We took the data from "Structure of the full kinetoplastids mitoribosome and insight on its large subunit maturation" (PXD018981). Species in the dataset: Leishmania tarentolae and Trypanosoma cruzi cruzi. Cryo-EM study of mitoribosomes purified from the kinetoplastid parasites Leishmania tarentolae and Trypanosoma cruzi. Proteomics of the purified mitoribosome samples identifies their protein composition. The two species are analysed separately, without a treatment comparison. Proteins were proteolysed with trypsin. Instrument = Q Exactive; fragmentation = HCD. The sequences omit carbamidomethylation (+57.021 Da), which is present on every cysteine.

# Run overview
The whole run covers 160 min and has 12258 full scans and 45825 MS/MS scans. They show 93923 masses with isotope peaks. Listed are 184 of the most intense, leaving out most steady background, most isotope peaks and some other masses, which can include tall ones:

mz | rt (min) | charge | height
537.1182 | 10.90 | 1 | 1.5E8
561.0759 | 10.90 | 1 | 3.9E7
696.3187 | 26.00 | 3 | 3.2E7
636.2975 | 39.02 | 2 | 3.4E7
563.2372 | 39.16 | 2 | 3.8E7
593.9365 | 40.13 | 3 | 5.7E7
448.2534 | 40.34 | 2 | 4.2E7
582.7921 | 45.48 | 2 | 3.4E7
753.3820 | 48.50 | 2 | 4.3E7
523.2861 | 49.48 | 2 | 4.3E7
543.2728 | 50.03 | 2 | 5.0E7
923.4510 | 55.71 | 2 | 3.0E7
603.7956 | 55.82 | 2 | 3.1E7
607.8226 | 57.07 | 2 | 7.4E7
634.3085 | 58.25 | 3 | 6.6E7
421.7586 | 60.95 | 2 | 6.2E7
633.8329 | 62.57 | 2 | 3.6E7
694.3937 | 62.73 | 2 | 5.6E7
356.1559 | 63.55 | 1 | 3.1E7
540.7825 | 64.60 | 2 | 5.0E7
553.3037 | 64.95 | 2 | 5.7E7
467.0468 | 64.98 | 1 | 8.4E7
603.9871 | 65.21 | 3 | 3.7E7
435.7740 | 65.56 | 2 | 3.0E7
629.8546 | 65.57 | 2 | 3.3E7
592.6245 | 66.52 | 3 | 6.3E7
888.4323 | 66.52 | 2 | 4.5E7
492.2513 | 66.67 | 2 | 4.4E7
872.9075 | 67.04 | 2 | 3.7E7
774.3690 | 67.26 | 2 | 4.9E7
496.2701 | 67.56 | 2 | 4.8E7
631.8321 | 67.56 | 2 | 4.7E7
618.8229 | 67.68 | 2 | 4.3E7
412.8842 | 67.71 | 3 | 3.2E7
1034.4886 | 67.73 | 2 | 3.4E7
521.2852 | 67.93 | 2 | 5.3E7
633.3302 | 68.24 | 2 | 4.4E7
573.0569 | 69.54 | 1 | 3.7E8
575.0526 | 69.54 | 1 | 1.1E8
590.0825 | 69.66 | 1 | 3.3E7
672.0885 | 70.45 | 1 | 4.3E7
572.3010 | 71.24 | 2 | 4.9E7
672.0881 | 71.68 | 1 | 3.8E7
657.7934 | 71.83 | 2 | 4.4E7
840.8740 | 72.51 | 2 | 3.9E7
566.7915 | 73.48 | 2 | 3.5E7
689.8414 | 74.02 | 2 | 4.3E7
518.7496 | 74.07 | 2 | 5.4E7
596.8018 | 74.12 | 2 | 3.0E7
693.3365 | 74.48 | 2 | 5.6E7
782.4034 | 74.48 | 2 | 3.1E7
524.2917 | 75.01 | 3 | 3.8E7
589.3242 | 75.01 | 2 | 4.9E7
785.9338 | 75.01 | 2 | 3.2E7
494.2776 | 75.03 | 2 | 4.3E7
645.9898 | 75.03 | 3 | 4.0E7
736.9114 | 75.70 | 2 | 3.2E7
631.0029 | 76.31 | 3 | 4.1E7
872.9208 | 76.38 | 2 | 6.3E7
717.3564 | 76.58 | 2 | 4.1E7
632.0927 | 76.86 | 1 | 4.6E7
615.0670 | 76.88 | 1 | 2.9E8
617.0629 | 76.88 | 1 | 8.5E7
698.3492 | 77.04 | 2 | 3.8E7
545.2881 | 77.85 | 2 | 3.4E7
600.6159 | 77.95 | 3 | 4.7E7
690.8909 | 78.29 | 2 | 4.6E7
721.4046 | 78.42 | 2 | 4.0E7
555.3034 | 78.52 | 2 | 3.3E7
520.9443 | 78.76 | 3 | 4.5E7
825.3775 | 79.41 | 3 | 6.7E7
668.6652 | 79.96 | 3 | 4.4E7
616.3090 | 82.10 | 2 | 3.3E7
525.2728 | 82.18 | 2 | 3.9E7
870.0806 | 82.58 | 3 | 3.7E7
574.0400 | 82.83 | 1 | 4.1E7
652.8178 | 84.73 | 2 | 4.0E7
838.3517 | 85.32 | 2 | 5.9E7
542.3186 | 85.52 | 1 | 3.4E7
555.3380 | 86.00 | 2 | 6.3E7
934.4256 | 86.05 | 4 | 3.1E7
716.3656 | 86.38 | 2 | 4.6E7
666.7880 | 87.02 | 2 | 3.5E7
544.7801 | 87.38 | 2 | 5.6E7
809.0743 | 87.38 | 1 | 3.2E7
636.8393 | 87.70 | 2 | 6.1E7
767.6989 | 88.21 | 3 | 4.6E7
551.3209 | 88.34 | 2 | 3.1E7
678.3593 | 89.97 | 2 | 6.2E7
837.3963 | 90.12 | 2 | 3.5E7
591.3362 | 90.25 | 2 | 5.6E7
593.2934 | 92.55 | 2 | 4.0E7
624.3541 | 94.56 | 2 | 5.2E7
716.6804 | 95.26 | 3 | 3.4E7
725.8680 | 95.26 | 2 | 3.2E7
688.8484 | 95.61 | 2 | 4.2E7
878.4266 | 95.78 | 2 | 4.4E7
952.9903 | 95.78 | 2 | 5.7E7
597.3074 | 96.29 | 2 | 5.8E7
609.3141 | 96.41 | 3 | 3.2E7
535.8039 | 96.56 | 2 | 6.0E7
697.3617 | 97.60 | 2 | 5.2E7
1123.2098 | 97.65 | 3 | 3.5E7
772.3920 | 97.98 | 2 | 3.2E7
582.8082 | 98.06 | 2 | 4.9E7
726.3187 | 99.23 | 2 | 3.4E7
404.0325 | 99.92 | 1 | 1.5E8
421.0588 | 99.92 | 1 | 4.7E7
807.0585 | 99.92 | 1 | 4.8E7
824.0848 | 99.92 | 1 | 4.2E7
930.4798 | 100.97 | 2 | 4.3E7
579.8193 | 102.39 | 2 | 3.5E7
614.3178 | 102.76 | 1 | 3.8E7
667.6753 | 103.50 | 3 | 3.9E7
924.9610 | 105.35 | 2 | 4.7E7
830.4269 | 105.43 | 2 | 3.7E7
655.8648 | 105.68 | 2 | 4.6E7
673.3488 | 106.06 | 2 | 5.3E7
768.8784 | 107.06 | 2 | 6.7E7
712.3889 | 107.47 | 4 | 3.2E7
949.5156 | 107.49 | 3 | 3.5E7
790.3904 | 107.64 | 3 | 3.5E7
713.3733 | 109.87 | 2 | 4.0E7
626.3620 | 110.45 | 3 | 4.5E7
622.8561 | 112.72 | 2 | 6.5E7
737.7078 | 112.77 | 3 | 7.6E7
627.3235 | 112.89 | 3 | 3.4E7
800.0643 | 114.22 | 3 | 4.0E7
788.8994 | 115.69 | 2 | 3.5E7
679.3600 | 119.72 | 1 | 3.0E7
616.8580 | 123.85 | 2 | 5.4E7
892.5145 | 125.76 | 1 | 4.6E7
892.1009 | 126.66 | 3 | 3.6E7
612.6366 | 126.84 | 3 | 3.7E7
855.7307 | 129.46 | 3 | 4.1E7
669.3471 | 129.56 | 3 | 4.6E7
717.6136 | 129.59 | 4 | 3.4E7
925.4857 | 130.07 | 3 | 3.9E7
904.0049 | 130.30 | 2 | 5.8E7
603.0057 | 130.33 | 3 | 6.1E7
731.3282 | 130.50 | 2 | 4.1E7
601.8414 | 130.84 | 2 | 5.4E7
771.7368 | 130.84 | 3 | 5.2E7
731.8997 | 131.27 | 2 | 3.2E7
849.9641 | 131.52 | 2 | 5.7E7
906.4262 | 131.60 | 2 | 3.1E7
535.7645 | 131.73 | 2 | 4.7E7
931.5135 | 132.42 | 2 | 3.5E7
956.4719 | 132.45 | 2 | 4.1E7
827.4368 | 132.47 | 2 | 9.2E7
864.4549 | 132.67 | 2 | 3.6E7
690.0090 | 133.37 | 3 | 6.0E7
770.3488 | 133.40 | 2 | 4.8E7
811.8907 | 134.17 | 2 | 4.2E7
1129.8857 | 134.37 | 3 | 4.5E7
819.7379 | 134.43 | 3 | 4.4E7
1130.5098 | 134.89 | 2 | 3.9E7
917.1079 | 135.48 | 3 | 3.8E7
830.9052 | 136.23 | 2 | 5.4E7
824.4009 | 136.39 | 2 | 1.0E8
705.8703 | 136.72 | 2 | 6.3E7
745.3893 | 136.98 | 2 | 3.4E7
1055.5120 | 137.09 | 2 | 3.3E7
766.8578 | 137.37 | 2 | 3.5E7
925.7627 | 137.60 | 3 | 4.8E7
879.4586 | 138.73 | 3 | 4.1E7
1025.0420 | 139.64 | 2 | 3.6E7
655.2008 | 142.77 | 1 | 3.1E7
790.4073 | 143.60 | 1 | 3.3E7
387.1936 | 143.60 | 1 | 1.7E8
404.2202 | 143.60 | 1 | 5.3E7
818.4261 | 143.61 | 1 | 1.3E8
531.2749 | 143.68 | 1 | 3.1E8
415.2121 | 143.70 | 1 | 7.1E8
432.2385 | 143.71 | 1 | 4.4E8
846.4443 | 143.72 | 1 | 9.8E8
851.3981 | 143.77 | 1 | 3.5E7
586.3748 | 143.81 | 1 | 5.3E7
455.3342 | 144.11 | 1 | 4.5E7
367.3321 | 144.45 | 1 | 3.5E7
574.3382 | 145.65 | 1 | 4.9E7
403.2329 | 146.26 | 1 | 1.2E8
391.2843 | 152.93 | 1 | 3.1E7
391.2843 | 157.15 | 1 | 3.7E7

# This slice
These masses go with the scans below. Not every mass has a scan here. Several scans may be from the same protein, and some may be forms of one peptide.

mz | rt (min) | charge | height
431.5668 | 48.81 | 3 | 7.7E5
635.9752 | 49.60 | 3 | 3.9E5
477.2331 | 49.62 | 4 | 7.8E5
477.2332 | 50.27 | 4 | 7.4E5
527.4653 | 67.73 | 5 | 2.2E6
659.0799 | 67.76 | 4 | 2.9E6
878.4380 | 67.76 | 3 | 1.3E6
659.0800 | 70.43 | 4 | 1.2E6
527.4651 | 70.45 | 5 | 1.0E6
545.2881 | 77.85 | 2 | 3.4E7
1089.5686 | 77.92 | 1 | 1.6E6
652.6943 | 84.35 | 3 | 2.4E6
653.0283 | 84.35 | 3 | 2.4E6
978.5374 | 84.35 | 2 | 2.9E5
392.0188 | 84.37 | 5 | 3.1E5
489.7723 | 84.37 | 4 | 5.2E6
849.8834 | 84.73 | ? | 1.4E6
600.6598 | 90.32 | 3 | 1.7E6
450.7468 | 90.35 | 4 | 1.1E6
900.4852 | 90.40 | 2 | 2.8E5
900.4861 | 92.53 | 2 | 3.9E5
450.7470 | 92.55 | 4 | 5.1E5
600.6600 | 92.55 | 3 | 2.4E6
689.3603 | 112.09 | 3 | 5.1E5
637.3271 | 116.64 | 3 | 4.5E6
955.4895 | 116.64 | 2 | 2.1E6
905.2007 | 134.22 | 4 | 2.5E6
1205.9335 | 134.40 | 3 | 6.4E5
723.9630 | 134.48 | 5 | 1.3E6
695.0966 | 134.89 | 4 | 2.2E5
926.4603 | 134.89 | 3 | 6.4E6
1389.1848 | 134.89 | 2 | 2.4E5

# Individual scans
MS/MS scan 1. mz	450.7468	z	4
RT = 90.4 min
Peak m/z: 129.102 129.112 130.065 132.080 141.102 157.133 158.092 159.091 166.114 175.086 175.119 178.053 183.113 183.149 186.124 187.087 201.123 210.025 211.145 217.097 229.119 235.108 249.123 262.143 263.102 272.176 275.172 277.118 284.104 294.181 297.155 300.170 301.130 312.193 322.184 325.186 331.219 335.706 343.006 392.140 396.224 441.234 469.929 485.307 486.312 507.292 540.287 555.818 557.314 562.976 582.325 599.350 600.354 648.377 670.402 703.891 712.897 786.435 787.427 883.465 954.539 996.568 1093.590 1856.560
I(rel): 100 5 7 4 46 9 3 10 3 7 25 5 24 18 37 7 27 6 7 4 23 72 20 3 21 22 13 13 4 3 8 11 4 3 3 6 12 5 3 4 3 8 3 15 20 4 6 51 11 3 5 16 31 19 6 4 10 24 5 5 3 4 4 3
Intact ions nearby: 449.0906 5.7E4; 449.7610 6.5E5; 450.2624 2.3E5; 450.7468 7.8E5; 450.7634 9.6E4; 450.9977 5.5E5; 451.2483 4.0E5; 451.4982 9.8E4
Possible identities: {"LDFEGKPLTELPERR": "almost certain, 99%"}
Protein: Uncharacterized protein (LtaPh_3662100, A0A640KXH3)
Marked peaks: R immonium 129.112; y1-NH3 158.092; y2^2 166.114; y1 175.119; a2 201.123; b2 229.119; int PLT-H2O 294.181; int PLT 312.193; y2 331.219; y5^2 335.706; int PLTE 441.234; y8^2 507.292; y4-NH3 540.287; y9^2 555.818; y4 557.314; y11^2 648.377; y5 670.402; y12-H2O^2 703.891; y12^2 712.897; y13^2 786.435; b8-NH3 883.465; y9-NH3 1093.590

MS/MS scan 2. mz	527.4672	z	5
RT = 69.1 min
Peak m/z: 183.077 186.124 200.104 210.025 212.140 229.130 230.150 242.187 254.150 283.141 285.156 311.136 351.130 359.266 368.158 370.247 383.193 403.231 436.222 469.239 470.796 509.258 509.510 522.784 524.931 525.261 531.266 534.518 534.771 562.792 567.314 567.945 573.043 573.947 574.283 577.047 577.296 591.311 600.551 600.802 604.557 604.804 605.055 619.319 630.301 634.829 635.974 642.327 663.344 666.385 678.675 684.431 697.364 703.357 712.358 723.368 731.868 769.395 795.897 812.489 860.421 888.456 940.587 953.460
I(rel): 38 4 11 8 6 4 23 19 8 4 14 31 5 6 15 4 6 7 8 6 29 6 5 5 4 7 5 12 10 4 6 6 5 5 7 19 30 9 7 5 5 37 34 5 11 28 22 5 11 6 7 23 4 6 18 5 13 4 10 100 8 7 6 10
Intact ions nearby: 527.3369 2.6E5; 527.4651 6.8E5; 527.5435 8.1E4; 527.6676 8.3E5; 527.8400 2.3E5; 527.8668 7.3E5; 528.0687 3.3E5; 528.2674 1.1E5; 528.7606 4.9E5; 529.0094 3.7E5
Possible identities: {"EAQGITKWEQGHSHRPQPYVER": "almost certain, 99%"}
Protein: Uncharacterized protein (LtaPh_3662100, A0A640KXH3)
Marked peaks: b2-H2O 183.077; b3-H2O 311.136; b4-H2O 368.158; y3 403.231; y7-NH3^2 436.222; y11^3 469.239; y8^2 522.784; y14^3 573.947; y14^3 isotope 574.283; y9^2 591.311; y10^2 634.829; y15^3 635.974; y5 663.344; y16^3 678.675; y11^2 703.357; y17^3 712.358; y12^2 731.868; y13^2 795.897; y14^2 860.421; y7 888.456; y15^2 953.460
Apparently also in the isolation window: IKGAPLDLVK (2+, m/z 527.34): b2 242.187; y3 359.266; b4 370.247; y6 684.431; y8 812.489; y9 940.587

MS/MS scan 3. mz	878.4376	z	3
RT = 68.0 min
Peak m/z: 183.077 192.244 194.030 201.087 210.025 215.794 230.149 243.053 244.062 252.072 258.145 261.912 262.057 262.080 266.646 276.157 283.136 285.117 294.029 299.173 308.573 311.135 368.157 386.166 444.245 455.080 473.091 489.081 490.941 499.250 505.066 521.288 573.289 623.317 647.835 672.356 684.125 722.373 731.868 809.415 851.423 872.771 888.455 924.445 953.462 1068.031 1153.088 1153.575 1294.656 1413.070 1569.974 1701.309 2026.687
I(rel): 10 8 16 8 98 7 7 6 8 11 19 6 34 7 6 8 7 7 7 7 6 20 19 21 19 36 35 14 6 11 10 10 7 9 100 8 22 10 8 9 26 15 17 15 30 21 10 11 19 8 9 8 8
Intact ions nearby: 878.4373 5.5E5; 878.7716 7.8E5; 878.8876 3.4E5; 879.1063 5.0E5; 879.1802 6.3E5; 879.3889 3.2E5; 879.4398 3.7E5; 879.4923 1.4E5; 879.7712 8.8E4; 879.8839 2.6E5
The same neutral mass as scan 2, in a different charge state. Recurring here: scan 2's y7, y12^2 and y15^2.
Possible identities: {"EAQGITKWEQGHSHRPQPYVER": "highly likely, 90%"}
Protein: Uncharacterized protein (LtaPh_3662100, A0A640KXH3)
Marked peaks: b2-H2O 183.077; b2 201.087; int QGI 299.173; b3-H2O 311.135; b4-H2O 368.157; b4 386.166; b5 499.250; y12^2 731.868; y7 888.455; y15^2 953.462; y17^2 1068.031; y19^2 1153.088

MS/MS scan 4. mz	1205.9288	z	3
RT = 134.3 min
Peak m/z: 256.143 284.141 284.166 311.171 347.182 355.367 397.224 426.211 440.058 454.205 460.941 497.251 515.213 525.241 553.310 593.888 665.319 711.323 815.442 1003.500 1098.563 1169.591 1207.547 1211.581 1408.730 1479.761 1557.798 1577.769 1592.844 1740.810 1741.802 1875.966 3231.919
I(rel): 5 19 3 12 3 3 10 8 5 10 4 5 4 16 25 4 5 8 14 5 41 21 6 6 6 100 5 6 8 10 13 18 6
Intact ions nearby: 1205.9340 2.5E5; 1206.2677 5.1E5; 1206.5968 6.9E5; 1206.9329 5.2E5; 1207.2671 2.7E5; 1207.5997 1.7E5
Possible identities: {"GTSAHAWKWWHTQYPWLPNVAPADYVPPSPR": "highly likely, 90%"}
Protein: Uncharacterized protein (LtaPh_3662100, A0A640KXH3)
Marked peaks: int PW-CO 256.143; int PW 284.141; int PNV 311.171; int PWL 397.224; a5 426.211; b5 454.205; a6 497.251; b6 525.241; y5 553.310; b7 711.323; y7 815.442; y10 1098.563; y11 1169.591; b10 1211.581; y14 1479.761; y15 1592.844; b14 1740.810; b14 isotope 1741.802; y17 1875.966

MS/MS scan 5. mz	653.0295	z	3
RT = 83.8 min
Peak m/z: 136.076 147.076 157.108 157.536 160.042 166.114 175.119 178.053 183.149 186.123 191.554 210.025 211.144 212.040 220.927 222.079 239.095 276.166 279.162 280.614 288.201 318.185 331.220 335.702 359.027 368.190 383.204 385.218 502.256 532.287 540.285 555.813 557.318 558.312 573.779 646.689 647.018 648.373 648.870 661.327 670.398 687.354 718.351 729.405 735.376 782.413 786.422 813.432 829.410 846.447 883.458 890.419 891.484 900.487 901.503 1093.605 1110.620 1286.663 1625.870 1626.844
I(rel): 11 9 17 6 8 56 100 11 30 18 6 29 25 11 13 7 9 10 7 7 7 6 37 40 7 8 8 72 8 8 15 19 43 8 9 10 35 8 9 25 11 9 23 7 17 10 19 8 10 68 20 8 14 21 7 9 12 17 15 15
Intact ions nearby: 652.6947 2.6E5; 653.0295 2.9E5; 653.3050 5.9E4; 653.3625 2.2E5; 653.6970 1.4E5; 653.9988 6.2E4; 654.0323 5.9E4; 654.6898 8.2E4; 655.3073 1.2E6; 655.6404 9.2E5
Possible identities: {"RLDFEGKPLTELPERR picked at isotope +1": "almost certain, 99%"}
Protein: Uncharacterized protein (LtaPh_3662100, A0A640KXH3)
Marked peaks: y1-H2O 157.108; y2^2 166.114; y1 175.119; int PL-CO 183.149; int GK 186.123; int PL 211.144; y4^2 279.162; y2 331.220; y5^2 335.702; b3-NH3 368.190; int PER 383.204; b3 385.218; b4 532.287; y4-NH3 540.285; y9^2 555.813; y4 557.318; p-H2O^3 646.689; p-NH3^3 647.018; y11^2 648.373; y11^2 isotope 648.870; b5 661.327; y5 670.398; b6 718.351; y6-NH3 782.413; y13^2 786.422; b14^2 813.432; b7-NH3 829.410; b7 846.447; y7-NH3 883.458; b15^2 891.484; y7 900.487; y9-NH3 1093.605; y9 1110.620; b11 1286.663; b14 1625.870

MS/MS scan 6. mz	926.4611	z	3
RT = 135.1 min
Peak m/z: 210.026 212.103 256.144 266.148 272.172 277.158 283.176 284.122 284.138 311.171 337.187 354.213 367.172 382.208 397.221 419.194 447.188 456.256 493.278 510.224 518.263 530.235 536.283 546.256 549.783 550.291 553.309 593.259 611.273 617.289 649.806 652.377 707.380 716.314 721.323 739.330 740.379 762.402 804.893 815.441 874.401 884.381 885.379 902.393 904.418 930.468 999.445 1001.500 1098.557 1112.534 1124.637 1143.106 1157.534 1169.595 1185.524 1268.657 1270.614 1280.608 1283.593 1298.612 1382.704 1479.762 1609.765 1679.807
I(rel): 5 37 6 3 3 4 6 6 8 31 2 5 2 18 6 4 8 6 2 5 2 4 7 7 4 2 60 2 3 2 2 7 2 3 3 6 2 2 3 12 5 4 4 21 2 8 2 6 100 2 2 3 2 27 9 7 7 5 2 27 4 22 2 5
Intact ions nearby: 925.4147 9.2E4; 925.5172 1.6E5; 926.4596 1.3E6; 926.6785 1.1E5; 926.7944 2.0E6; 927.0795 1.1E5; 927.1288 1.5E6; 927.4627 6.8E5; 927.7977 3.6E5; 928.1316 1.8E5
Against scan 4, the neutral mass is about 838.40 Da lighter. Recurring here: scan 4's y5, y7, y10, y11 and y14. Moved by the same mass: scan 4's b14 to 902.393 (b6 here).
Possible identities: {"WWHTQYPWLPNVAPADYVPPSPR": "almost certain, 99%"}
Protein: Uncharacterized protein (LtaPh_3662100, A0A640KXH3)
Marked peaks: int PN 212.103; int PW-CO 256.144; y2 272.172; y5^2 277.158; int PAD 284.122; int PW 284.138; int PNV 311.171; int HTQ 367.172; int PNVA 382.208; int PWL 397.221; int PADY 447.188; y4 456.256; b3 510.224; int HTQY 530.235; y5-NH3 536.283; int PADYV 546.256; y10^2 549.783; y5 553.309; b4 611.273; b9^2 649.806; y6 652.377; b5-H2O 721.323; b5 739.330; y14^2 740.379; b12^2 804.893; y7 815.441; a6 874.401; b6-H2O 884.381; b6-H2O isotope 885.379; b6 902.393; y8 930.468; b7 999.445; y9 1001.500; y10 1098.557; a8 1157.534; y11 1169.595; b8 1185.524; y12 1268.657; a9 1270.614; b9-H2O 1280.608; b9 1298.612; y13 1382.704; y14 1479.762; b13 1679.807

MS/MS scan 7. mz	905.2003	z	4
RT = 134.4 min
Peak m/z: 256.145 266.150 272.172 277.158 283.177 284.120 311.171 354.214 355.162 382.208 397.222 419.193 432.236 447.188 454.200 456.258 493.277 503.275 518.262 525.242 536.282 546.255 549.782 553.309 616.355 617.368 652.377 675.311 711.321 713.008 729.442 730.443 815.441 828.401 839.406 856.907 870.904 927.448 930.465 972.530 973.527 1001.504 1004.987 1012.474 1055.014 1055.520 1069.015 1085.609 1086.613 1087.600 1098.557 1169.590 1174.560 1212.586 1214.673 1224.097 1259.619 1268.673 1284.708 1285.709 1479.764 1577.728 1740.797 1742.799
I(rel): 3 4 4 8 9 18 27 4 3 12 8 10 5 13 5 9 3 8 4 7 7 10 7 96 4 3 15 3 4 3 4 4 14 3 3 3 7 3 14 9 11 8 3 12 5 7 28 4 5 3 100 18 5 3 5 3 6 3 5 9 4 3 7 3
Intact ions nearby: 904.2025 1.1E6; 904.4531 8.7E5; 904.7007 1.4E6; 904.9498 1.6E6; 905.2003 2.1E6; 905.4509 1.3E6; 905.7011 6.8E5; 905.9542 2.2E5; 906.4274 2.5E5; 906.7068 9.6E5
Possible identities: {"GTSAHAWKWWHTQYPWLPNVAPADYVPPSPR picked at isotope +2": "almost certain, 99%"}
Protein: Uncharacterized protein (LtaPh_3662100, A0A640KXH3)
Marked peaks: y2 272.172; y5^2 277.158; int PNV 311.171; int APAD 355.162; int PNVA 382.208; int PWL 397.222; int PADY 447.188; b5 454.200; y4 456.258; b6 525.242; y5-NH3 536.282; int PADYV 546.255; y10^2 549.782; y5 553.309; y6 652.377; b16^3 675.311; b7 711.321; b17^3 713.008; y7 815.441; b8 839.406; b14^2 870.904; y8 930.465; y9 1001.504; b16^2 1012.474; b17^2 1069.015; y10 1098.557; y11 1169.590; b19^2 1174.560; b20^2 1224.097; b21^2 1259.619; y12 1268.673; y14 1479.764; b13 1577.728; b14 1740.797

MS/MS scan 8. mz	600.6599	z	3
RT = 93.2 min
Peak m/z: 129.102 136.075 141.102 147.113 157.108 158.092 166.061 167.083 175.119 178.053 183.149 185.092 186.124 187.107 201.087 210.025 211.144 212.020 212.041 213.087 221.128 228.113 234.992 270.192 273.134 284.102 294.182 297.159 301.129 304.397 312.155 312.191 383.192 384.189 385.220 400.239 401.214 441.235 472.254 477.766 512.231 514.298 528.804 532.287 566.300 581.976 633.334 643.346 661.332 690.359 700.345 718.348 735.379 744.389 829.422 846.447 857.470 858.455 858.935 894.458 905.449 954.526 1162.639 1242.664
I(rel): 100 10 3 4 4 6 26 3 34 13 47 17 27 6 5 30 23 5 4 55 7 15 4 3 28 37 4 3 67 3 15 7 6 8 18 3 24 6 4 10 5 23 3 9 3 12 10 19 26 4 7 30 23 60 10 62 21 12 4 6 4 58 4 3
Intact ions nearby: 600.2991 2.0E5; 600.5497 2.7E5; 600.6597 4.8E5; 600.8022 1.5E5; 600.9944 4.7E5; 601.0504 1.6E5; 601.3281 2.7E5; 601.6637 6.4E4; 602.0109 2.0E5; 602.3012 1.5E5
Possible identities: {"RLDFEGKPLTELPER": "almost certain, 99%"}
Protein: Uncharacterized protein (LtaPh_3662100, A0A640KXH3)
Marked peaks: y1-H2O 157.108; y1-NH3 158.092; y1 175.119; b2 270.192; int PLT-H2O 294.182; int PLT 312.191; y3-NH3 384.189; b3 385.220; y3 401.214; int PLTE 441.235; b8^2 472.254; y8^2 477.766; y4 514.298; b4 532.287; a5 633.334; y5 643.346; b5 661.332; a6 690.359; b6-H2O 700.345; b6 718.348; y6 744.389; b7-NH3 829.422; b7 846.447; y7 857.470; y8 954.526

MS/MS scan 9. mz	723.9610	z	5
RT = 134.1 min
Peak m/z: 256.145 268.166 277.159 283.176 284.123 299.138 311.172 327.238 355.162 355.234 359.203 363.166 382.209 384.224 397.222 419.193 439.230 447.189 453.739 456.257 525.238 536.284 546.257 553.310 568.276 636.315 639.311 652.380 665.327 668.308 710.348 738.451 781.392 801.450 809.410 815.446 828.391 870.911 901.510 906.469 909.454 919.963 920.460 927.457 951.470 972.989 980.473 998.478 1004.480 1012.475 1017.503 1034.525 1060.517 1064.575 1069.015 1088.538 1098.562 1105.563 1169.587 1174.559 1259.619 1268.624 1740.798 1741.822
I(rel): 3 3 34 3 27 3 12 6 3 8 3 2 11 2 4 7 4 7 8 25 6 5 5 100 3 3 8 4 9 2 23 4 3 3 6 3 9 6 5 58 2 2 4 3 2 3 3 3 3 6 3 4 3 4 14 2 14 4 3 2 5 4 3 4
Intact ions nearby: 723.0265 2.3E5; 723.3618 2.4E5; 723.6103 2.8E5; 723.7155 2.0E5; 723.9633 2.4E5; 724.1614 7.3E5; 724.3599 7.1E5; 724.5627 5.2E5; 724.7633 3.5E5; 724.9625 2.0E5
Same neutral mass as scan 4, at another charge and at about the same time. The peaks in common include scan 4's b6, b14, y5, y7, y10 and y11.
Possible identities: {"GTSAHAWKWWHTQYPWLPNVAPADYVPPSPR": "highly likely, 90%"}
Protein: Uncharacterized protein (LtaPh_3662100, A0A640KXH3)
Marked peaks: int VAP 268.166; y5^2 277.159; int PAD 284.123; b4-H2O 299.138; int PNV 311.172; int APAD 355.162; y3 359.203; int PNVA 382.209; int PWL 397.222; y4-NH3 439.230; int PADY 447.189; y4 456.257; b6 525.238; y5-NH3 536.284; int PADYV 546.257; y5 553.310; y6 652.380; y7 815.446; b14^2 870.911; b16^2 1012.475; b17-NH3^2 1060.517; b17^2 1069.015; y10 1098.562; y11 1169.587; b19^2 1174.559; b21^2 1259.619; b14 1740.798

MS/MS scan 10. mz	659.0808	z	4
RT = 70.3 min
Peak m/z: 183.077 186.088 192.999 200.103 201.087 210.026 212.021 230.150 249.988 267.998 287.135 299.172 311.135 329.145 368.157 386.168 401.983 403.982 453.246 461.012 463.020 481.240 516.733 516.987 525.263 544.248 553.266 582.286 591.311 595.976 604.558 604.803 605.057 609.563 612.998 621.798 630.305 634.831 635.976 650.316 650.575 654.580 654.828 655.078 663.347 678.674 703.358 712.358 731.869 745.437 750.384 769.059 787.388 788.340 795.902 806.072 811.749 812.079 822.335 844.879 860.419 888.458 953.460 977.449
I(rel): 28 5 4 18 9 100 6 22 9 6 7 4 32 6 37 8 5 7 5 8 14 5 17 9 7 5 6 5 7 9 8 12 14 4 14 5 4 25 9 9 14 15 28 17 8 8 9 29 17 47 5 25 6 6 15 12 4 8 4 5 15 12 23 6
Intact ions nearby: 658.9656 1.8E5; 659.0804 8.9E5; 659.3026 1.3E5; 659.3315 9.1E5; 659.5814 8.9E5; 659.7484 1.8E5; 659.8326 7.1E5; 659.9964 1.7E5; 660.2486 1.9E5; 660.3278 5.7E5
The same neutral mass as scan 3, at another charge, but 2 min later. Recurring here: that scan's b2, b4, y7, y12^2 and y15^2.
Possible identities: {"EAQGITKWEQGHSHRPQPYVER": "almost certain, 99%"}
Protein: Uncharacterized protein (LtaPh_3662100, A0A640KXH3)
Marked peaks: b2-H2O 183.077; int QG 186.088; int AQ 200.103; b2 201.087; int TK 230.150; y2-NH3 287.135; int QGI 299.172; b3-H2O 311.135; b3 329.145; b4-H2O 368.157; b4 386.168; b5-H2O 481.240; b6-H2O 582.286; y9^2 591.311; y10^2 634.831; y15^3 635.976; p-H2O^4 654.580; p-NH3^4 654.828; p-NH3^4 isotope 655.078; y5 663.347; y16^3 678.674; y11^2 703.358; y17^3 712.358; y12^2 731.869; y19^3 769.059; y13-NH3^2 787.388; y13^2 795.902; y20^3 811.749; y20^3 isotope 812.079; y14^2 860.419; y7 888.458; y15^2 953.460

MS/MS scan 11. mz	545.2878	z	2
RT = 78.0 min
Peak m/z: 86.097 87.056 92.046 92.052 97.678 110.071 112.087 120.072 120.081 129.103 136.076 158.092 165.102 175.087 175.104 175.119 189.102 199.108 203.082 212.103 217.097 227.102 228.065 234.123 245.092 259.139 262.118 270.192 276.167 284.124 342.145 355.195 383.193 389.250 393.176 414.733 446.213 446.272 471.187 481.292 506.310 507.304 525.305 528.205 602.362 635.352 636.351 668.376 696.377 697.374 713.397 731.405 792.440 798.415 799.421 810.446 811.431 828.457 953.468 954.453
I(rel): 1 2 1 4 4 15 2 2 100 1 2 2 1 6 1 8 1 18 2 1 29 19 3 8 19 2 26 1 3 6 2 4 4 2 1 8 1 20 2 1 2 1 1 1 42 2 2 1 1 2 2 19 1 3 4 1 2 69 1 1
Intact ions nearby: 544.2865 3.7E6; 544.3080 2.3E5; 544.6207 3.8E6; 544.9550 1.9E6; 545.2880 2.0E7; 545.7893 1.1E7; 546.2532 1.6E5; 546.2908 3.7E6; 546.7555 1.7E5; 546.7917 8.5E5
Possible identities: {"FNPEGVGLTR": "almost certain, 99%"}
Protein: Uncharacterized protein (LtaPh_3662100, A0A640KXH3)
Marked peaks: L/I immonium 86.097; N immonium 87.056; R-NH3 immonium 112.087; F immonium 120.081; y1-NH3 158.092; y1 175.119; int PE-CO 199.108; int NP 212.103; int PE 227.102; a2 234.123; b2-NH3 245.092; y2-NH3 259.139; b2 262.118; y2 276.167; int PEG 284.124; b3-NH3 342.145; int PEGV 383.193; y3 389.250; y8^2 414.733; y4 446.272; b4-NH3 471.187; b5-NH3 528.205; y6 602.362; y7-H2O 713.397; y7 731.405; y8-H2O 810.446; y8-NH3 811.431; y8 828.457
Apparently also in the isolation window: RLPNNTHYELFAR (3+, m/z 544.29): b2 270.192; y4 506.310; y5 635.352; b6 696.377; y6 798.415

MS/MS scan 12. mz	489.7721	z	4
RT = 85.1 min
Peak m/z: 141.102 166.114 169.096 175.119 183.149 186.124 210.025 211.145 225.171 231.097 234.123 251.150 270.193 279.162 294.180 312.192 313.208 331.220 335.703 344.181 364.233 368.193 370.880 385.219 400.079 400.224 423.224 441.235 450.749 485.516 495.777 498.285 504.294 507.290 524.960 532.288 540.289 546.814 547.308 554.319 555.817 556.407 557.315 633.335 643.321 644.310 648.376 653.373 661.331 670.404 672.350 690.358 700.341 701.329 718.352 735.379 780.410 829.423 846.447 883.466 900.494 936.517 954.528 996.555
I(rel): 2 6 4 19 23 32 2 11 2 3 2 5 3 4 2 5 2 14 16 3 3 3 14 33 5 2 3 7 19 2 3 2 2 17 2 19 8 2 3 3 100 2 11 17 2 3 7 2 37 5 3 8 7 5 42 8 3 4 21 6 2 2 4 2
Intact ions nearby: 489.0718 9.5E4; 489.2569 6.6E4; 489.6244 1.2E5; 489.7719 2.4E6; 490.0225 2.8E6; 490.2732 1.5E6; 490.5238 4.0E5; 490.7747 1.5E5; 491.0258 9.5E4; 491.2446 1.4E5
Compared with scan 1, this peptide measures about 156.10 Da heavier. The peaks in common include scan 1's y2, y2^2, y4, y5, y5^2, y8^2, y9^2 and y11^2. Shifted by that mass: that scan's b2 to 385.219 (b3 here).
Possible identities: {"RLDFEGKPLTELPERR": "almost certain, 99%"}
Protein: Uncharacterized protein (LtaPh_3662100, A0A640KXH3)
Marked peaks: y2^2 166.114; y1 175.119; int PL-CO 183.149; int GK 186.124; int PL 211.145; int TE 231.097; b2 270.193; y4^2 279.162; int PLT-H2O 294.180; int PLT 312.192; y2-H2O 313.208; y2 331.220; y5^2 335.703; int LTE 344.181; b3-NH3 368.193; y9^3 370.880; b3 385.219; y6^2 400.224; int PLTE 441.235; y7^2 450.749; p-NH3^4 485.516; y8-H2O^2 498.285; a4 504.294; y8^2 507.290; b4 532.288; y4-NH3 540.289; y9-H2O^2 546.814; y9-NH3^2 547.308; int PLTEL 554.319; y9^2 555.817; y4 557.315; a5 633.335; b5-H2O 643.321; b5-NH3 644.310; y11^2 648.376; y5-NH3 653.373; b5 661.331; y5 670.404; a6 690.358; b6-H2O 700.341; b6-NH3 701.329; b6 718.352; b7-NH3 829.423; b7 846.447; y7-NH3 883.466; y7 900.494; y8-NH3 996.555

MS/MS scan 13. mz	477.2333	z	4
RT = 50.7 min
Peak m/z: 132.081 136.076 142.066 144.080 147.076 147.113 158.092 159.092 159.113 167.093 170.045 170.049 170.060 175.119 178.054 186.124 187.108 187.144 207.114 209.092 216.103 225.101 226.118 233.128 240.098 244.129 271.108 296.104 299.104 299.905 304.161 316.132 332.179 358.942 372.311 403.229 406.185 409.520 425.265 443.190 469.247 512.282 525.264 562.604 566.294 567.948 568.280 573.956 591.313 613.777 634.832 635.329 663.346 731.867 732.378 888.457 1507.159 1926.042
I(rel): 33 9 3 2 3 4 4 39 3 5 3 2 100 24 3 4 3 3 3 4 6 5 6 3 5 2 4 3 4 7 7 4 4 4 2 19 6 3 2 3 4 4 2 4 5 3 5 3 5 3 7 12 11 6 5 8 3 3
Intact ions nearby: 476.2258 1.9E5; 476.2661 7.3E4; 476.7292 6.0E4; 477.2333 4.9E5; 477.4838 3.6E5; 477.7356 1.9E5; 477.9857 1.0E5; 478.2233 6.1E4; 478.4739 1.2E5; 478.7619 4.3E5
Relative to scan 10, the neutral mass is about 727.39 Da lighter. The peaks in common include that scan's y5, y7, y9^2, y10^2 and y12^2.
Possible identities: {"WEQGHSHRPQPYVER": "almost certain, 99%"}
Protein: Uncharacterized protein (LtaPh_3662100, A0A640KXH3)
Marked peaks: Y immonium 136.076; y1-NH3 158.092; W immonium 159.092; y1 175.119; y2 304.161; b2 316.132; y5^2 332.179; y3 403.229; y11^3 469.247; y4 566.294; y14^3 573.956; y9^2 591.313; b10-NH3^2 613.777; y10^2 634.832; y5 663.346; y12^2 731.867; y7 888.457

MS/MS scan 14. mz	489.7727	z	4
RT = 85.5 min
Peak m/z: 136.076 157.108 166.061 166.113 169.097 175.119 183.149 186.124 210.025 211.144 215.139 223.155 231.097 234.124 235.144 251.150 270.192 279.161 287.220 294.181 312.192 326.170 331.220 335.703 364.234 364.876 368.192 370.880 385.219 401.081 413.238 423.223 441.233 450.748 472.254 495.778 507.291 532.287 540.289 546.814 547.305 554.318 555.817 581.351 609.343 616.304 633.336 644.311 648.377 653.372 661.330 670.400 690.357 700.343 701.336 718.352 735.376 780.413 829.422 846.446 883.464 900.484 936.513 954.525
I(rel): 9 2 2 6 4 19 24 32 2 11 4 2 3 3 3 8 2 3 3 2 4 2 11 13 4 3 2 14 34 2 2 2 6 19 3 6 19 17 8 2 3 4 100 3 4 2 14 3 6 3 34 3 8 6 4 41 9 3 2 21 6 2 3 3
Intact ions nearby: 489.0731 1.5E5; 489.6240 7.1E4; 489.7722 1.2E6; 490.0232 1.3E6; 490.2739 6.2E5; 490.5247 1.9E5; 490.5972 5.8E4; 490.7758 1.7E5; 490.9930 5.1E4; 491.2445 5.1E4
The same precursor as scan 12 and at about the same time. The peaks in common include that scan's y5, y5^2, y7, y7^2, y8^2, y9^2, y9^3 and y11^2.
Possible identities: {"RLDFEGKPLTELPERR": "almost certain, 99%"}
Protein: Uncharacterized protein (LtaPh_3662100, A0A640KXH3)
Marked peaks: y1-H2O 157.108; y2^2 166.113; y1 175.119; int PL-CO 183.149; int GK 186.124; int PL 211.144; int LT 215.139; int TE 231.097; b2 270.192; y4^2 279.161; int PLT-H2O 294.181; int PLT 312.192; y2 331.220; y5^2 335.703; b3-NH3 368.192; y9^3 370.880; b3 385.219; int PLTE 441.233; y7^2 450.748; b8^2 472.254; y8^2 507.291; b4 532.287; y4-NH3 540.289; y9-H2O^2 546.814; y9-NH3^2 547.305; int PLTEL 554.318; y9^2 555.817; a5 633.336; y11^2 648.377; y5-NH3 653.372; b5 661.330; y5 670.400; a6 690.357; b6-H2O 700.343; b6 718.352; b7-NH3 829.422; b7 846.446; y7-NH3 883.464; y7 900.484

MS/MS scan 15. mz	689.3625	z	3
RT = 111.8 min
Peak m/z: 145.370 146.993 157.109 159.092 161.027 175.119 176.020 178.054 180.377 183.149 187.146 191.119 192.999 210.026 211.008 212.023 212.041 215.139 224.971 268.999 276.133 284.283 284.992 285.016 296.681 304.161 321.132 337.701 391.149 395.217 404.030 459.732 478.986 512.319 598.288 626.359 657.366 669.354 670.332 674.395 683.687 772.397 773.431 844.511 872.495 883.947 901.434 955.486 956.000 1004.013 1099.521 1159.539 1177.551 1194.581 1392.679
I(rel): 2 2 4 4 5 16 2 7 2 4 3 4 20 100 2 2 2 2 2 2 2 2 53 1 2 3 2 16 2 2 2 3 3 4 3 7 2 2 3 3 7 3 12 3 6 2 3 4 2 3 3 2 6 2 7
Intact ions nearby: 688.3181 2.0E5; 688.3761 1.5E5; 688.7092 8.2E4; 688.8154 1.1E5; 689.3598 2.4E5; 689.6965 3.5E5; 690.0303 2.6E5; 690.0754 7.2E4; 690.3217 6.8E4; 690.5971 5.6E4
Possible identities: {"RIIENFVFEEDTLRER": "almost certain, 99%"}
Protein: Uncharacterized protein (LtaPh_3662100, A0A640KXH3)
Marked peaks: y1-H2O 157.109; y1 175.119; y2 304.161; y5^2 337.701; y6^2 395.217; y7^2 459.732; b4 512.319; b5 626.359; y5-NH3 657.366; y5 674.395; p-NH3^3 683.687; y6-NH3 772.397; b6 773.431; b7 872.495; y7-NH3 901.434; y15^2 955.486; y9-NH3 1177.551; y9 1194.581; b11 1392.679

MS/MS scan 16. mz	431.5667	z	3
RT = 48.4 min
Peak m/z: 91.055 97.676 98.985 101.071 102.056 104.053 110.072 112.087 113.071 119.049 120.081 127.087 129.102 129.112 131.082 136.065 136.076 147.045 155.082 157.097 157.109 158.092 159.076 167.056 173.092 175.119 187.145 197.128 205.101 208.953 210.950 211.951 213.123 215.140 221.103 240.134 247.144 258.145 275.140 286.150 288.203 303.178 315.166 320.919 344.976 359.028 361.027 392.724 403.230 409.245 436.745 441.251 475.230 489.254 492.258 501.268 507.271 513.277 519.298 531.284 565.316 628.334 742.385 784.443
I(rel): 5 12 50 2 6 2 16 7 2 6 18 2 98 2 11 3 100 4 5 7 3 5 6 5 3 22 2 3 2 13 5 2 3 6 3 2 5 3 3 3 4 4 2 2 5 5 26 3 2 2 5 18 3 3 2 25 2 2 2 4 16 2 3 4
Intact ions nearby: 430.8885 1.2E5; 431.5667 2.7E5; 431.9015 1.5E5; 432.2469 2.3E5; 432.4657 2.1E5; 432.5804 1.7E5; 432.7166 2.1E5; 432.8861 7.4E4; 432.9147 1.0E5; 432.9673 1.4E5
Possible identities: {"YKELNRWQR": "almost certain, 99%"}
Protein: Uncharacterized protein (LtaPh_3662100, A0A640KXH3)
Marked peaks: Q immonium 101.071; E immonium 102.056; R-NH3 immonium 112.087; R immonium 129.112; Y immonium 136.076; y1-H2O 157.109; y1-NH3 158.092; y1 175.119; b2-NH3 275.140; y2-NH3 286.150; y2 303.178; y6^2 436.745; y3 489.254; y7-H2O^2 492.258; y7^2 501.268; int ELNR 513.277; y8^2 565.316; y4-NH3 628.334

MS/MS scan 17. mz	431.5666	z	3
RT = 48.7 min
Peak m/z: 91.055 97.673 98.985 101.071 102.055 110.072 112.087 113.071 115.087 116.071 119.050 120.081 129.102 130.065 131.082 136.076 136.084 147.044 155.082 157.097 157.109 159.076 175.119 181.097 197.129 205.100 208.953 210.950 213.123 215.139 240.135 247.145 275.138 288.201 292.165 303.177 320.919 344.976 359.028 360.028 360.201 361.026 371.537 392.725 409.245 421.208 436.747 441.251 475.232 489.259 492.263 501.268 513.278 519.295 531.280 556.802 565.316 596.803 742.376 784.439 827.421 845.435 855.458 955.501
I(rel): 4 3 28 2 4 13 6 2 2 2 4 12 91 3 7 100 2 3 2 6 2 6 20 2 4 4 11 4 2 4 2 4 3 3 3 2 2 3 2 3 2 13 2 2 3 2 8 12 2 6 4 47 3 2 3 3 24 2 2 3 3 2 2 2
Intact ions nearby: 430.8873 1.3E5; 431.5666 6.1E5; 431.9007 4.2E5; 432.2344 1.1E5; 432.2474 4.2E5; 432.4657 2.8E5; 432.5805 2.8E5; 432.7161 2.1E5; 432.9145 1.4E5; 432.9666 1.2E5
The same precursor as scan 16 and at about the same time. Shared peaks include scan 16's y1, y2, y3, y6^2, y7^2 and y8^2.
Possible identities: {"YKELNRWQR": "almost certain, 99%"}
Protein: Uncharacterized protein (LtaPh_3662100, A0A640KXH3)
Marked peaks: Q immonium 101.071; E immonium 102.055; R-NH3 immonium 112.087; Y immonium 136.076; y1-H2O 157.109; y1 175.119; b2-NH3 275.138; b2 292.165; y2 303.177; b3 421.208; y6^2 436.747; y3 489.259; y7-H2O^2 492.263; y7^2 501.268; int ELNR 513.278; y8-NH3^2 556.802; y8^2 565.316; y5-NH3 742.376; y6-NH3 855.458

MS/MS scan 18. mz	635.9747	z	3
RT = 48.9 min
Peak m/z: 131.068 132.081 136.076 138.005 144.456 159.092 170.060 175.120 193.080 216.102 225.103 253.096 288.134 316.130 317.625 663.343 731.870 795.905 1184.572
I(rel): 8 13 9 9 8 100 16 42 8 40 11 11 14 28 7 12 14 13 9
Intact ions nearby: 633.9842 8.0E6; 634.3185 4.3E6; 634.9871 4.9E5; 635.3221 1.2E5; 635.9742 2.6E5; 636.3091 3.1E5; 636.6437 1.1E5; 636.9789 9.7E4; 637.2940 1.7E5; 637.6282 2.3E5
The same neutral mass as scan 13, in a different charge state, but 2 min earlier. Recurring here: that scan's b2, y1, y5 and y12^2.
Possible identities: {"WEQGHSHRPQPYVER": "highly likely, 90%"}
Protein: Uncharacterized protein (LtaPh_3662100, A0A640KXH3)
Marked peaks: Y immonium 136.076; W immonium 159.092; y1 175.120; a2 288.134; b2 316.130; y5 663.343; y12^2 731.870; y13^2 795.905

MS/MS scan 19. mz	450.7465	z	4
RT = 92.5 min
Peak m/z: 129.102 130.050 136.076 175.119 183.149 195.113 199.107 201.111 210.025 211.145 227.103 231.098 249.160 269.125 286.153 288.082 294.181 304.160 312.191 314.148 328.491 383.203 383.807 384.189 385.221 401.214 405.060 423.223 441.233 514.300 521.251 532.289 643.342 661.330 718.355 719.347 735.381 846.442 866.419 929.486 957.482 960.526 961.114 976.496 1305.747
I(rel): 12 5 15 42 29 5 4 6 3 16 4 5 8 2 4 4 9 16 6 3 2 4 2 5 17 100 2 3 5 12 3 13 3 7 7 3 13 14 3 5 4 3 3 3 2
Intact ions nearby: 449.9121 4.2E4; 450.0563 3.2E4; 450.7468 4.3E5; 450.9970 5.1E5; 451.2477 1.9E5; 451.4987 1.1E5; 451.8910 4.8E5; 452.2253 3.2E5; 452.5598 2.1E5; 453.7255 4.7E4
Same neutral mass as scan 8, in a different charge state. Recurring here: scan 8's b4, b5, b6, b7, y1, y3, y4 and y5.
Possible identities: {"RLDFEGKPLTELPER": "almost certain, 99%"}
Protein: Uncharacterized protein (LtaPh_3662100, A0A640KXH3)
Marked peaks: y1 175.119; int PL-CO 183.149; int PE-CO 199.107; y3^2 201.111; int PL 211.145; int PE 227.103; int TE 231.098; y2-H2O 286.153; int PLT-H2O 294.181; y2 304.160; int PLT 312.191; y3-H2O 383.203; y3-NH3 384.189; b3 385.221; y3 401.214; int PLTE 441.233; y4 514.300; b4 532.289; y5 643.342; b5 661.330; b6 718.355; b7 846.442

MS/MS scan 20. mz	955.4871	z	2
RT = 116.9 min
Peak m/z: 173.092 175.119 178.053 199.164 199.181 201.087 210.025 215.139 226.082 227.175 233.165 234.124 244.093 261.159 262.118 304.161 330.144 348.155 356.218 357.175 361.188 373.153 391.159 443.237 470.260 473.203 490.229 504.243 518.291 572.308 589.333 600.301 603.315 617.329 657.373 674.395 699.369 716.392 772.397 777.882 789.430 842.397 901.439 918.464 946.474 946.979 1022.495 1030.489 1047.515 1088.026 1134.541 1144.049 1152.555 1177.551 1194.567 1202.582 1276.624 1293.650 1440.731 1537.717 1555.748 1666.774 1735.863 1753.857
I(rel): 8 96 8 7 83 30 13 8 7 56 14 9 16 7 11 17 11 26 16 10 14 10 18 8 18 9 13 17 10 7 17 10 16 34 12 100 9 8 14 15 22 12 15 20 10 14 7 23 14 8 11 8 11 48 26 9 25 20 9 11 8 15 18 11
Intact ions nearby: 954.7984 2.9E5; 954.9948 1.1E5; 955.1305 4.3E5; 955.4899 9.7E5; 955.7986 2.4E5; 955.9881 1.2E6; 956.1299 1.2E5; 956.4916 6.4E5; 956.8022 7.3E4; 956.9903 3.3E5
Relative to scan 15, the neutral mass is about 156.11 Da lighter. Shared peaks include scan 15's y1, y2, y5 and y9. Moved by the same mass: scan 15's b4 to 356.218 (b3 here), b5 to 470.260 (b4 here), b6 to 617.329 (b5 here), b7 to 716.392 (b6 here).
Possible identities: {"IIENFVFEEDTLRER": "almost certain, 99%"}
Protein: Uncharacterized protein (LtaPh_3662100, A0A640KXH3)
Marked peaks: y1 175.119; a2 199.181; int TL 215.139; int EN-H2O 226.082; b2 227.175; int NF-CO 234.124; int EN 244.093; int NF 262.118; y2 304.161; b3 356.218; int IEN 357.175; int NFV 361.188; int ENF-H2O 373.153; int ENF 391.159; y3-NH3 443.237; b4 470.260; int ENFV 490.229; int IENF 504.243; a5 589.333; b5-NH3 600.301; b5 617.329; y5-NH3 657.373; y5 674.395; b6-NH3 699.369; b6 716.392; y6-NH3 772.397; y12^2 777.882; y6 789.430; y13^2 842.397; y7-NH3 901.439; y7 918.464; p-H2O^2 946.474; p-NH3^2 946.979; y8-NH3 1030.489; y8 1047.515; y9-NH3 1177.551; y9 1194.567; y10-NH3 1276.624; y10 1293.650; y11 1440.731; y12-NH3 1537.717; y13-NH3 1666.774; b14 1735.863

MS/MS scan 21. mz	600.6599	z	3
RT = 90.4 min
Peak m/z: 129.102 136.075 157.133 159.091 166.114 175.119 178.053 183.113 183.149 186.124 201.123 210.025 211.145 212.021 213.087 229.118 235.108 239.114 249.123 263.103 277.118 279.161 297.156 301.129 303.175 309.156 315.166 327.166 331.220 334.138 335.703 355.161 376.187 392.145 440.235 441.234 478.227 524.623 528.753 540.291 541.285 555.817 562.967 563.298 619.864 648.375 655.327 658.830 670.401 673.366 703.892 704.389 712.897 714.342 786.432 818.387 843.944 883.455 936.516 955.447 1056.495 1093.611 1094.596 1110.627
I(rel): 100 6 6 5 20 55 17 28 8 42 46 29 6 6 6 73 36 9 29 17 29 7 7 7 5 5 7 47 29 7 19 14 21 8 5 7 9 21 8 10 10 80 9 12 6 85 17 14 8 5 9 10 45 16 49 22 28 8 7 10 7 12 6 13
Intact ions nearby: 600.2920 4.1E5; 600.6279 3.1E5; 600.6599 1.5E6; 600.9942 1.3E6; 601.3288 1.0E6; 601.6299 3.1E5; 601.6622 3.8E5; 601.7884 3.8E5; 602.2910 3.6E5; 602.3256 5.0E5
The same neutral mass as scan 1, at another charge and at about the same time. Shared peaks include scan 1's y2, y2^2, y5, y5^2, y9^2, y11^2, y12^2 and y13^2.
Possible identities: {"LDFEGKPLTELPERR": "almost certain, 99%"}
Protein: Uncharacterized protein (LtaPh_3662100, A0A640KXH3)
Marked peaks: y2^2 166.114; y1 175.119; int PL-CO 183.149; int GK 186.124; a2 201.123; int PL 211.145; b2 229.118; int DF-CO 235.108; int FE-CO 249.123; int DF 263.103; int FE 277.118; y4^2 279.161; int EGK-H2O 297.156; int EGK 315.166; y2 331.220; int FEG 334.138; y5^2 335.703; b3 376.187; int DFE 392.145; int PLTE 441.234; y13^3 524.623; y4-NH3 540.291; y9^2 555.817; y14^3 562.967; y14^3 isotope 563.298; y10^2 619.864; y11^2 648.375; y5 670.401; y12-H2O^2 703.892; y12-NH3^2 704.389; y12^2 712.897; y13^2 786.432; y14^2 843.944; b8-NH3 883.455; y9 1110.627

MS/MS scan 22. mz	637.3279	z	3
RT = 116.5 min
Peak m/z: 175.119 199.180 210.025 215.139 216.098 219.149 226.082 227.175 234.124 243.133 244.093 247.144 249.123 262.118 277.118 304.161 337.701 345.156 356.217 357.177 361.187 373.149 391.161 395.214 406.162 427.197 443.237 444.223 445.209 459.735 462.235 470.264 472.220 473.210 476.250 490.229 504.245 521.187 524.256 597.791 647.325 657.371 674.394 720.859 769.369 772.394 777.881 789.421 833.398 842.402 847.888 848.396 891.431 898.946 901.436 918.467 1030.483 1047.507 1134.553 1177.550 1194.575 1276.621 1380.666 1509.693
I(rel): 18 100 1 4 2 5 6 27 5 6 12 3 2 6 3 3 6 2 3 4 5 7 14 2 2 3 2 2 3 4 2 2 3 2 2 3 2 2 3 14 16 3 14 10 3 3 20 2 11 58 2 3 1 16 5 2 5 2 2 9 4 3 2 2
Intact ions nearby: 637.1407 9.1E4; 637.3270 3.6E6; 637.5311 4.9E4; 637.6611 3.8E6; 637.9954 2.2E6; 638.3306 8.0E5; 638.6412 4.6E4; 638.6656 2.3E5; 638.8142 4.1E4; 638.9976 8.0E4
The same neutral mass as scan 20, at another charge and at about the same time. Shared peaks include scan 20's y2, y5, y6, y7, y8, y9, y12^2 and y13^2.
Possible identities: {"IIENFVFEEDTLRER": "almost certain, 99%"}
Protein: Uncharacterized protein (LtaPh_3662100, A0A640KXH3)
Marked peaks: y1 175.119; a2 199.180; int TL 215.139; int EN-CO 216.098; int FV-CO 219.149; int EN-H2O 226.082; b2 227.175; int NF-CO 234.124; int IE 243.133; int EN 244.093; int FV 247.144; int FE-CO 249.123; int NF 262.118; int FE 277.118; y2 304.161; y5^2 337.701; b3 356.217; int IEN 357.177; int NFV 361.187; int ENF-H2O 373.149; int ENF 391.161; y6^2 395.214; int FEE 406.162; y3-NH3 443.237; y7^2 459.735; b4 470.264; int ENFV 490.229; int IENF 504.245; int FEED 521.187; y8^2 524.256; y9^2 597.791; y10^2 647.325; y5-NH3 657.371; y5 674.394; y11^2 720.859; y12-NH3^2 769.369; y6-NH3 772.394; y12^2 777.881; y6 789.421; y13-H2O^2 833.398; y13^2 842.402; y14^2 898.946; y7-NH3 901.436; y7 918.467; y8-NH3 1030.483; y8 1047.507; y9-NH3 1177.550; y9 1194.575; y10-NH3 1276.621

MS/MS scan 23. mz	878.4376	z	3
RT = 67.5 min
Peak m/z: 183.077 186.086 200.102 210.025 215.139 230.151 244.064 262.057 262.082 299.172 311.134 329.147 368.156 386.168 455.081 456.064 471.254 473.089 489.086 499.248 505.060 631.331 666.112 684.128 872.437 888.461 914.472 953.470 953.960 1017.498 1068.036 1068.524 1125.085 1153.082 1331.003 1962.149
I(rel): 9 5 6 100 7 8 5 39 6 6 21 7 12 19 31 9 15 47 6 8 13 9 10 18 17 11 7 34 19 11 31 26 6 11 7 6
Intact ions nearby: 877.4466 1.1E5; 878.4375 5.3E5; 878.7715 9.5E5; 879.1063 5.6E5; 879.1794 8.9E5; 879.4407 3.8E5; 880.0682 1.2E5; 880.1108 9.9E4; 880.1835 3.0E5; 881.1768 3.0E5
Same precursor as scan 3 and at about the same time. Recurring here: that scan's b4, b5, y7, y15^2, y17^2 and y19^2.
Possible identities: {"EAQGITKWEQGHSHRPQPYVER": "highly likely, 90%"}
Protein: Uncharacterized protein (LtaPh_3662100, A0A640KXH3)
Marked peaks: b2-H2O 183.077; int QGI 299.172; b3-H2O 311.134; b3 329.147; b4-H2O 368.156; b4 386.168; a5 471.254; b5 499.248; p-H2O^3 872.437; y7 888.461; b8 914.472; y15^2 953.470; y16^2 1017.498; y17^2 1068.036; y19^2 1153.082

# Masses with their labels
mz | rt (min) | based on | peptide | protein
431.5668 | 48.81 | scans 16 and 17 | YKELNRWQR | Uncharacterized protein (A0A640KXH3)
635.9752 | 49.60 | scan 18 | WEQGHSHRPQPYVER | Uncharacterized protein (A0A640KXH3)
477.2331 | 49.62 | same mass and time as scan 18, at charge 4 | WEQGHSHRPQPYVER | Uncharacterized protein (A0A640KXH3)
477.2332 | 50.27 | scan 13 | WEQGHSHRPQPYVER | Uncharacterized protein (A0A640KXH3)
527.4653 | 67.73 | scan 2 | EAQGITKWEQGHSHRPQPYVER | Uncharacterized protein (A0A640KXH3)
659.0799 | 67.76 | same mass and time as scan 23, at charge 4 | EAQGITKWEQGHSHRPQPYVER | Uncharacterized protein (A0A640KXH3)
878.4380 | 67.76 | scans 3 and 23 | EAQGITKWEQGHSHRPQPYVER | Uncharacterized protein (A0A640KXH3)
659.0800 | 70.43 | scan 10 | EAQGITKWEQGHSHRPQPYVER | Uncharacterized protein (A0A640KXH3)
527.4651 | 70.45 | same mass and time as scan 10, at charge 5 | EAQGITKWEQGHSHRPQPYVER | Uncharacterized protein (A0A640KXH3)
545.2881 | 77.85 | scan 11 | FNPEGVGLTR | Uncharacterized protein (A0A640KXH3)
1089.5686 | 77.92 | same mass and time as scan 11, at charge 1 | FNPEGVGLTR | Uncharacterized protein (A0A640KXH3)
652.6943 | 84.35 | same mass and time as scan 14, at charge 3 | RLDFEGKPLTELPERR | Uncharacterized protein (A0A640KXH3)
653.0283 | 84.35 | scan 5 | RLDFEGKPLTELPERR picked at isotope +1 | Uncharacterized protein (A0A640KXH3)
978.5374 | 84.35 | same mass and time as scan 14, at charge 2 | RLDFEGKPLTELPERR | Uncharacterized protein (A0A640KXH3)
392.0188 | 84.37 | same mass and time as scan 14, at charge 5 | RLDFEGKPLTELPERR | Uncharacterized protein (A0A640KXH3)
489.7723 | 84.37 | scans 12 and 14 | RLDFEGKPLTELPERR | Uncharacterized protein (A0A640KXH3)
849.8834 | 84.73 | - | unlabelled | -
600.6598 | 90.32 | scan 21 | LDFEGKPLTELPERR | Uncharacterized protein (A0A640KXH3)
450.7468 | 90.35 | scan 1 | LDFEGKPLTELPERR | Uncharacterized protein (A0A640KXH3)
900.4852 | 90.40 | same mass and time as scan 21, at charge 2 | LDFEGKPLTELPERR | Uncharacterized protein (A0A640KXH3)
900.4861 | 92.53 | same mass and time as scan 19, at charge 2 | RLDFEGKPLTELPER | Uncharacterized protein (A0A640KXH3)
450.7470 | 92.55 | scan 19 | RLDFEGKPLTELPER | Uncharacterized protein (A0A640KXH3)
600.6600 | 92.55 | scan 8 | RLDFEGKPLTELPER | Uncharacterized protein (A0A640KXH3)
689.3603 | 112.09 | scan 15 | RIIENFVFEEDTLRER | Uncharacterized protein (A0A640KXH3)
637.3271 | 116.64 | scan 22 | IIENFVFEEDTLRER | Uncharacterized protein (A0A640KXH3)
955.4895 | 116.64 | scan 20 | IIENFVFEEDTLRER | Uncharacterized protein (A0A640KXH3)
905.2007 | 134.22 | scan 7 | GTSAHAWKWWHTQYPWLPNVAPADYVPPSPR picked at isotope +2 | Uncharacterized protein (A0A640KXH3)
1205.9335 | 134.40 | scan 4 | GTSAHAWKWWHTQYPWLPNVAPADYVPPSPR | Uncharacterized protein (A0A640KXH3)
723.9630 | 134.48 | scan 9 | GTSAHAWKWWHTQYPWLPNVAPADYVPPSPR | Uncharacterized protein (A0A640KXH3)
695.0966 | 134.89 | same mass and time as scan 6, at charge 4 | WWHTQYPWLPNVAPADYVPPSPR | Uncharacterized protein (A0A640KXH3)
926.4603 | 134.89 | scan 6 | WWHTQYPWLPNVAPADYVPPSPR | Uncharacterized protein (A0A640KXH3)
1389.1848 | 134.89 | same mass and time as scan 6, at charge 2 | WWHTQYPWLPNVAPADYVPPSPR | Uncharacterized protein (A0A640KXH3)

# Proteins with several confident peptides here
- Scans 1, 2, 3, 4, 5, 6, 7, 8, 9, 10, 11, 12, 13, 14, 15, 16, 17, 18, 19, 20, 21, 22 and 23: 11 peptides of Uncharacterized protein (LtaPh_3662100, A0A640KXH3). These scans cover residues 27-98 and 146-176 of its 331 residues.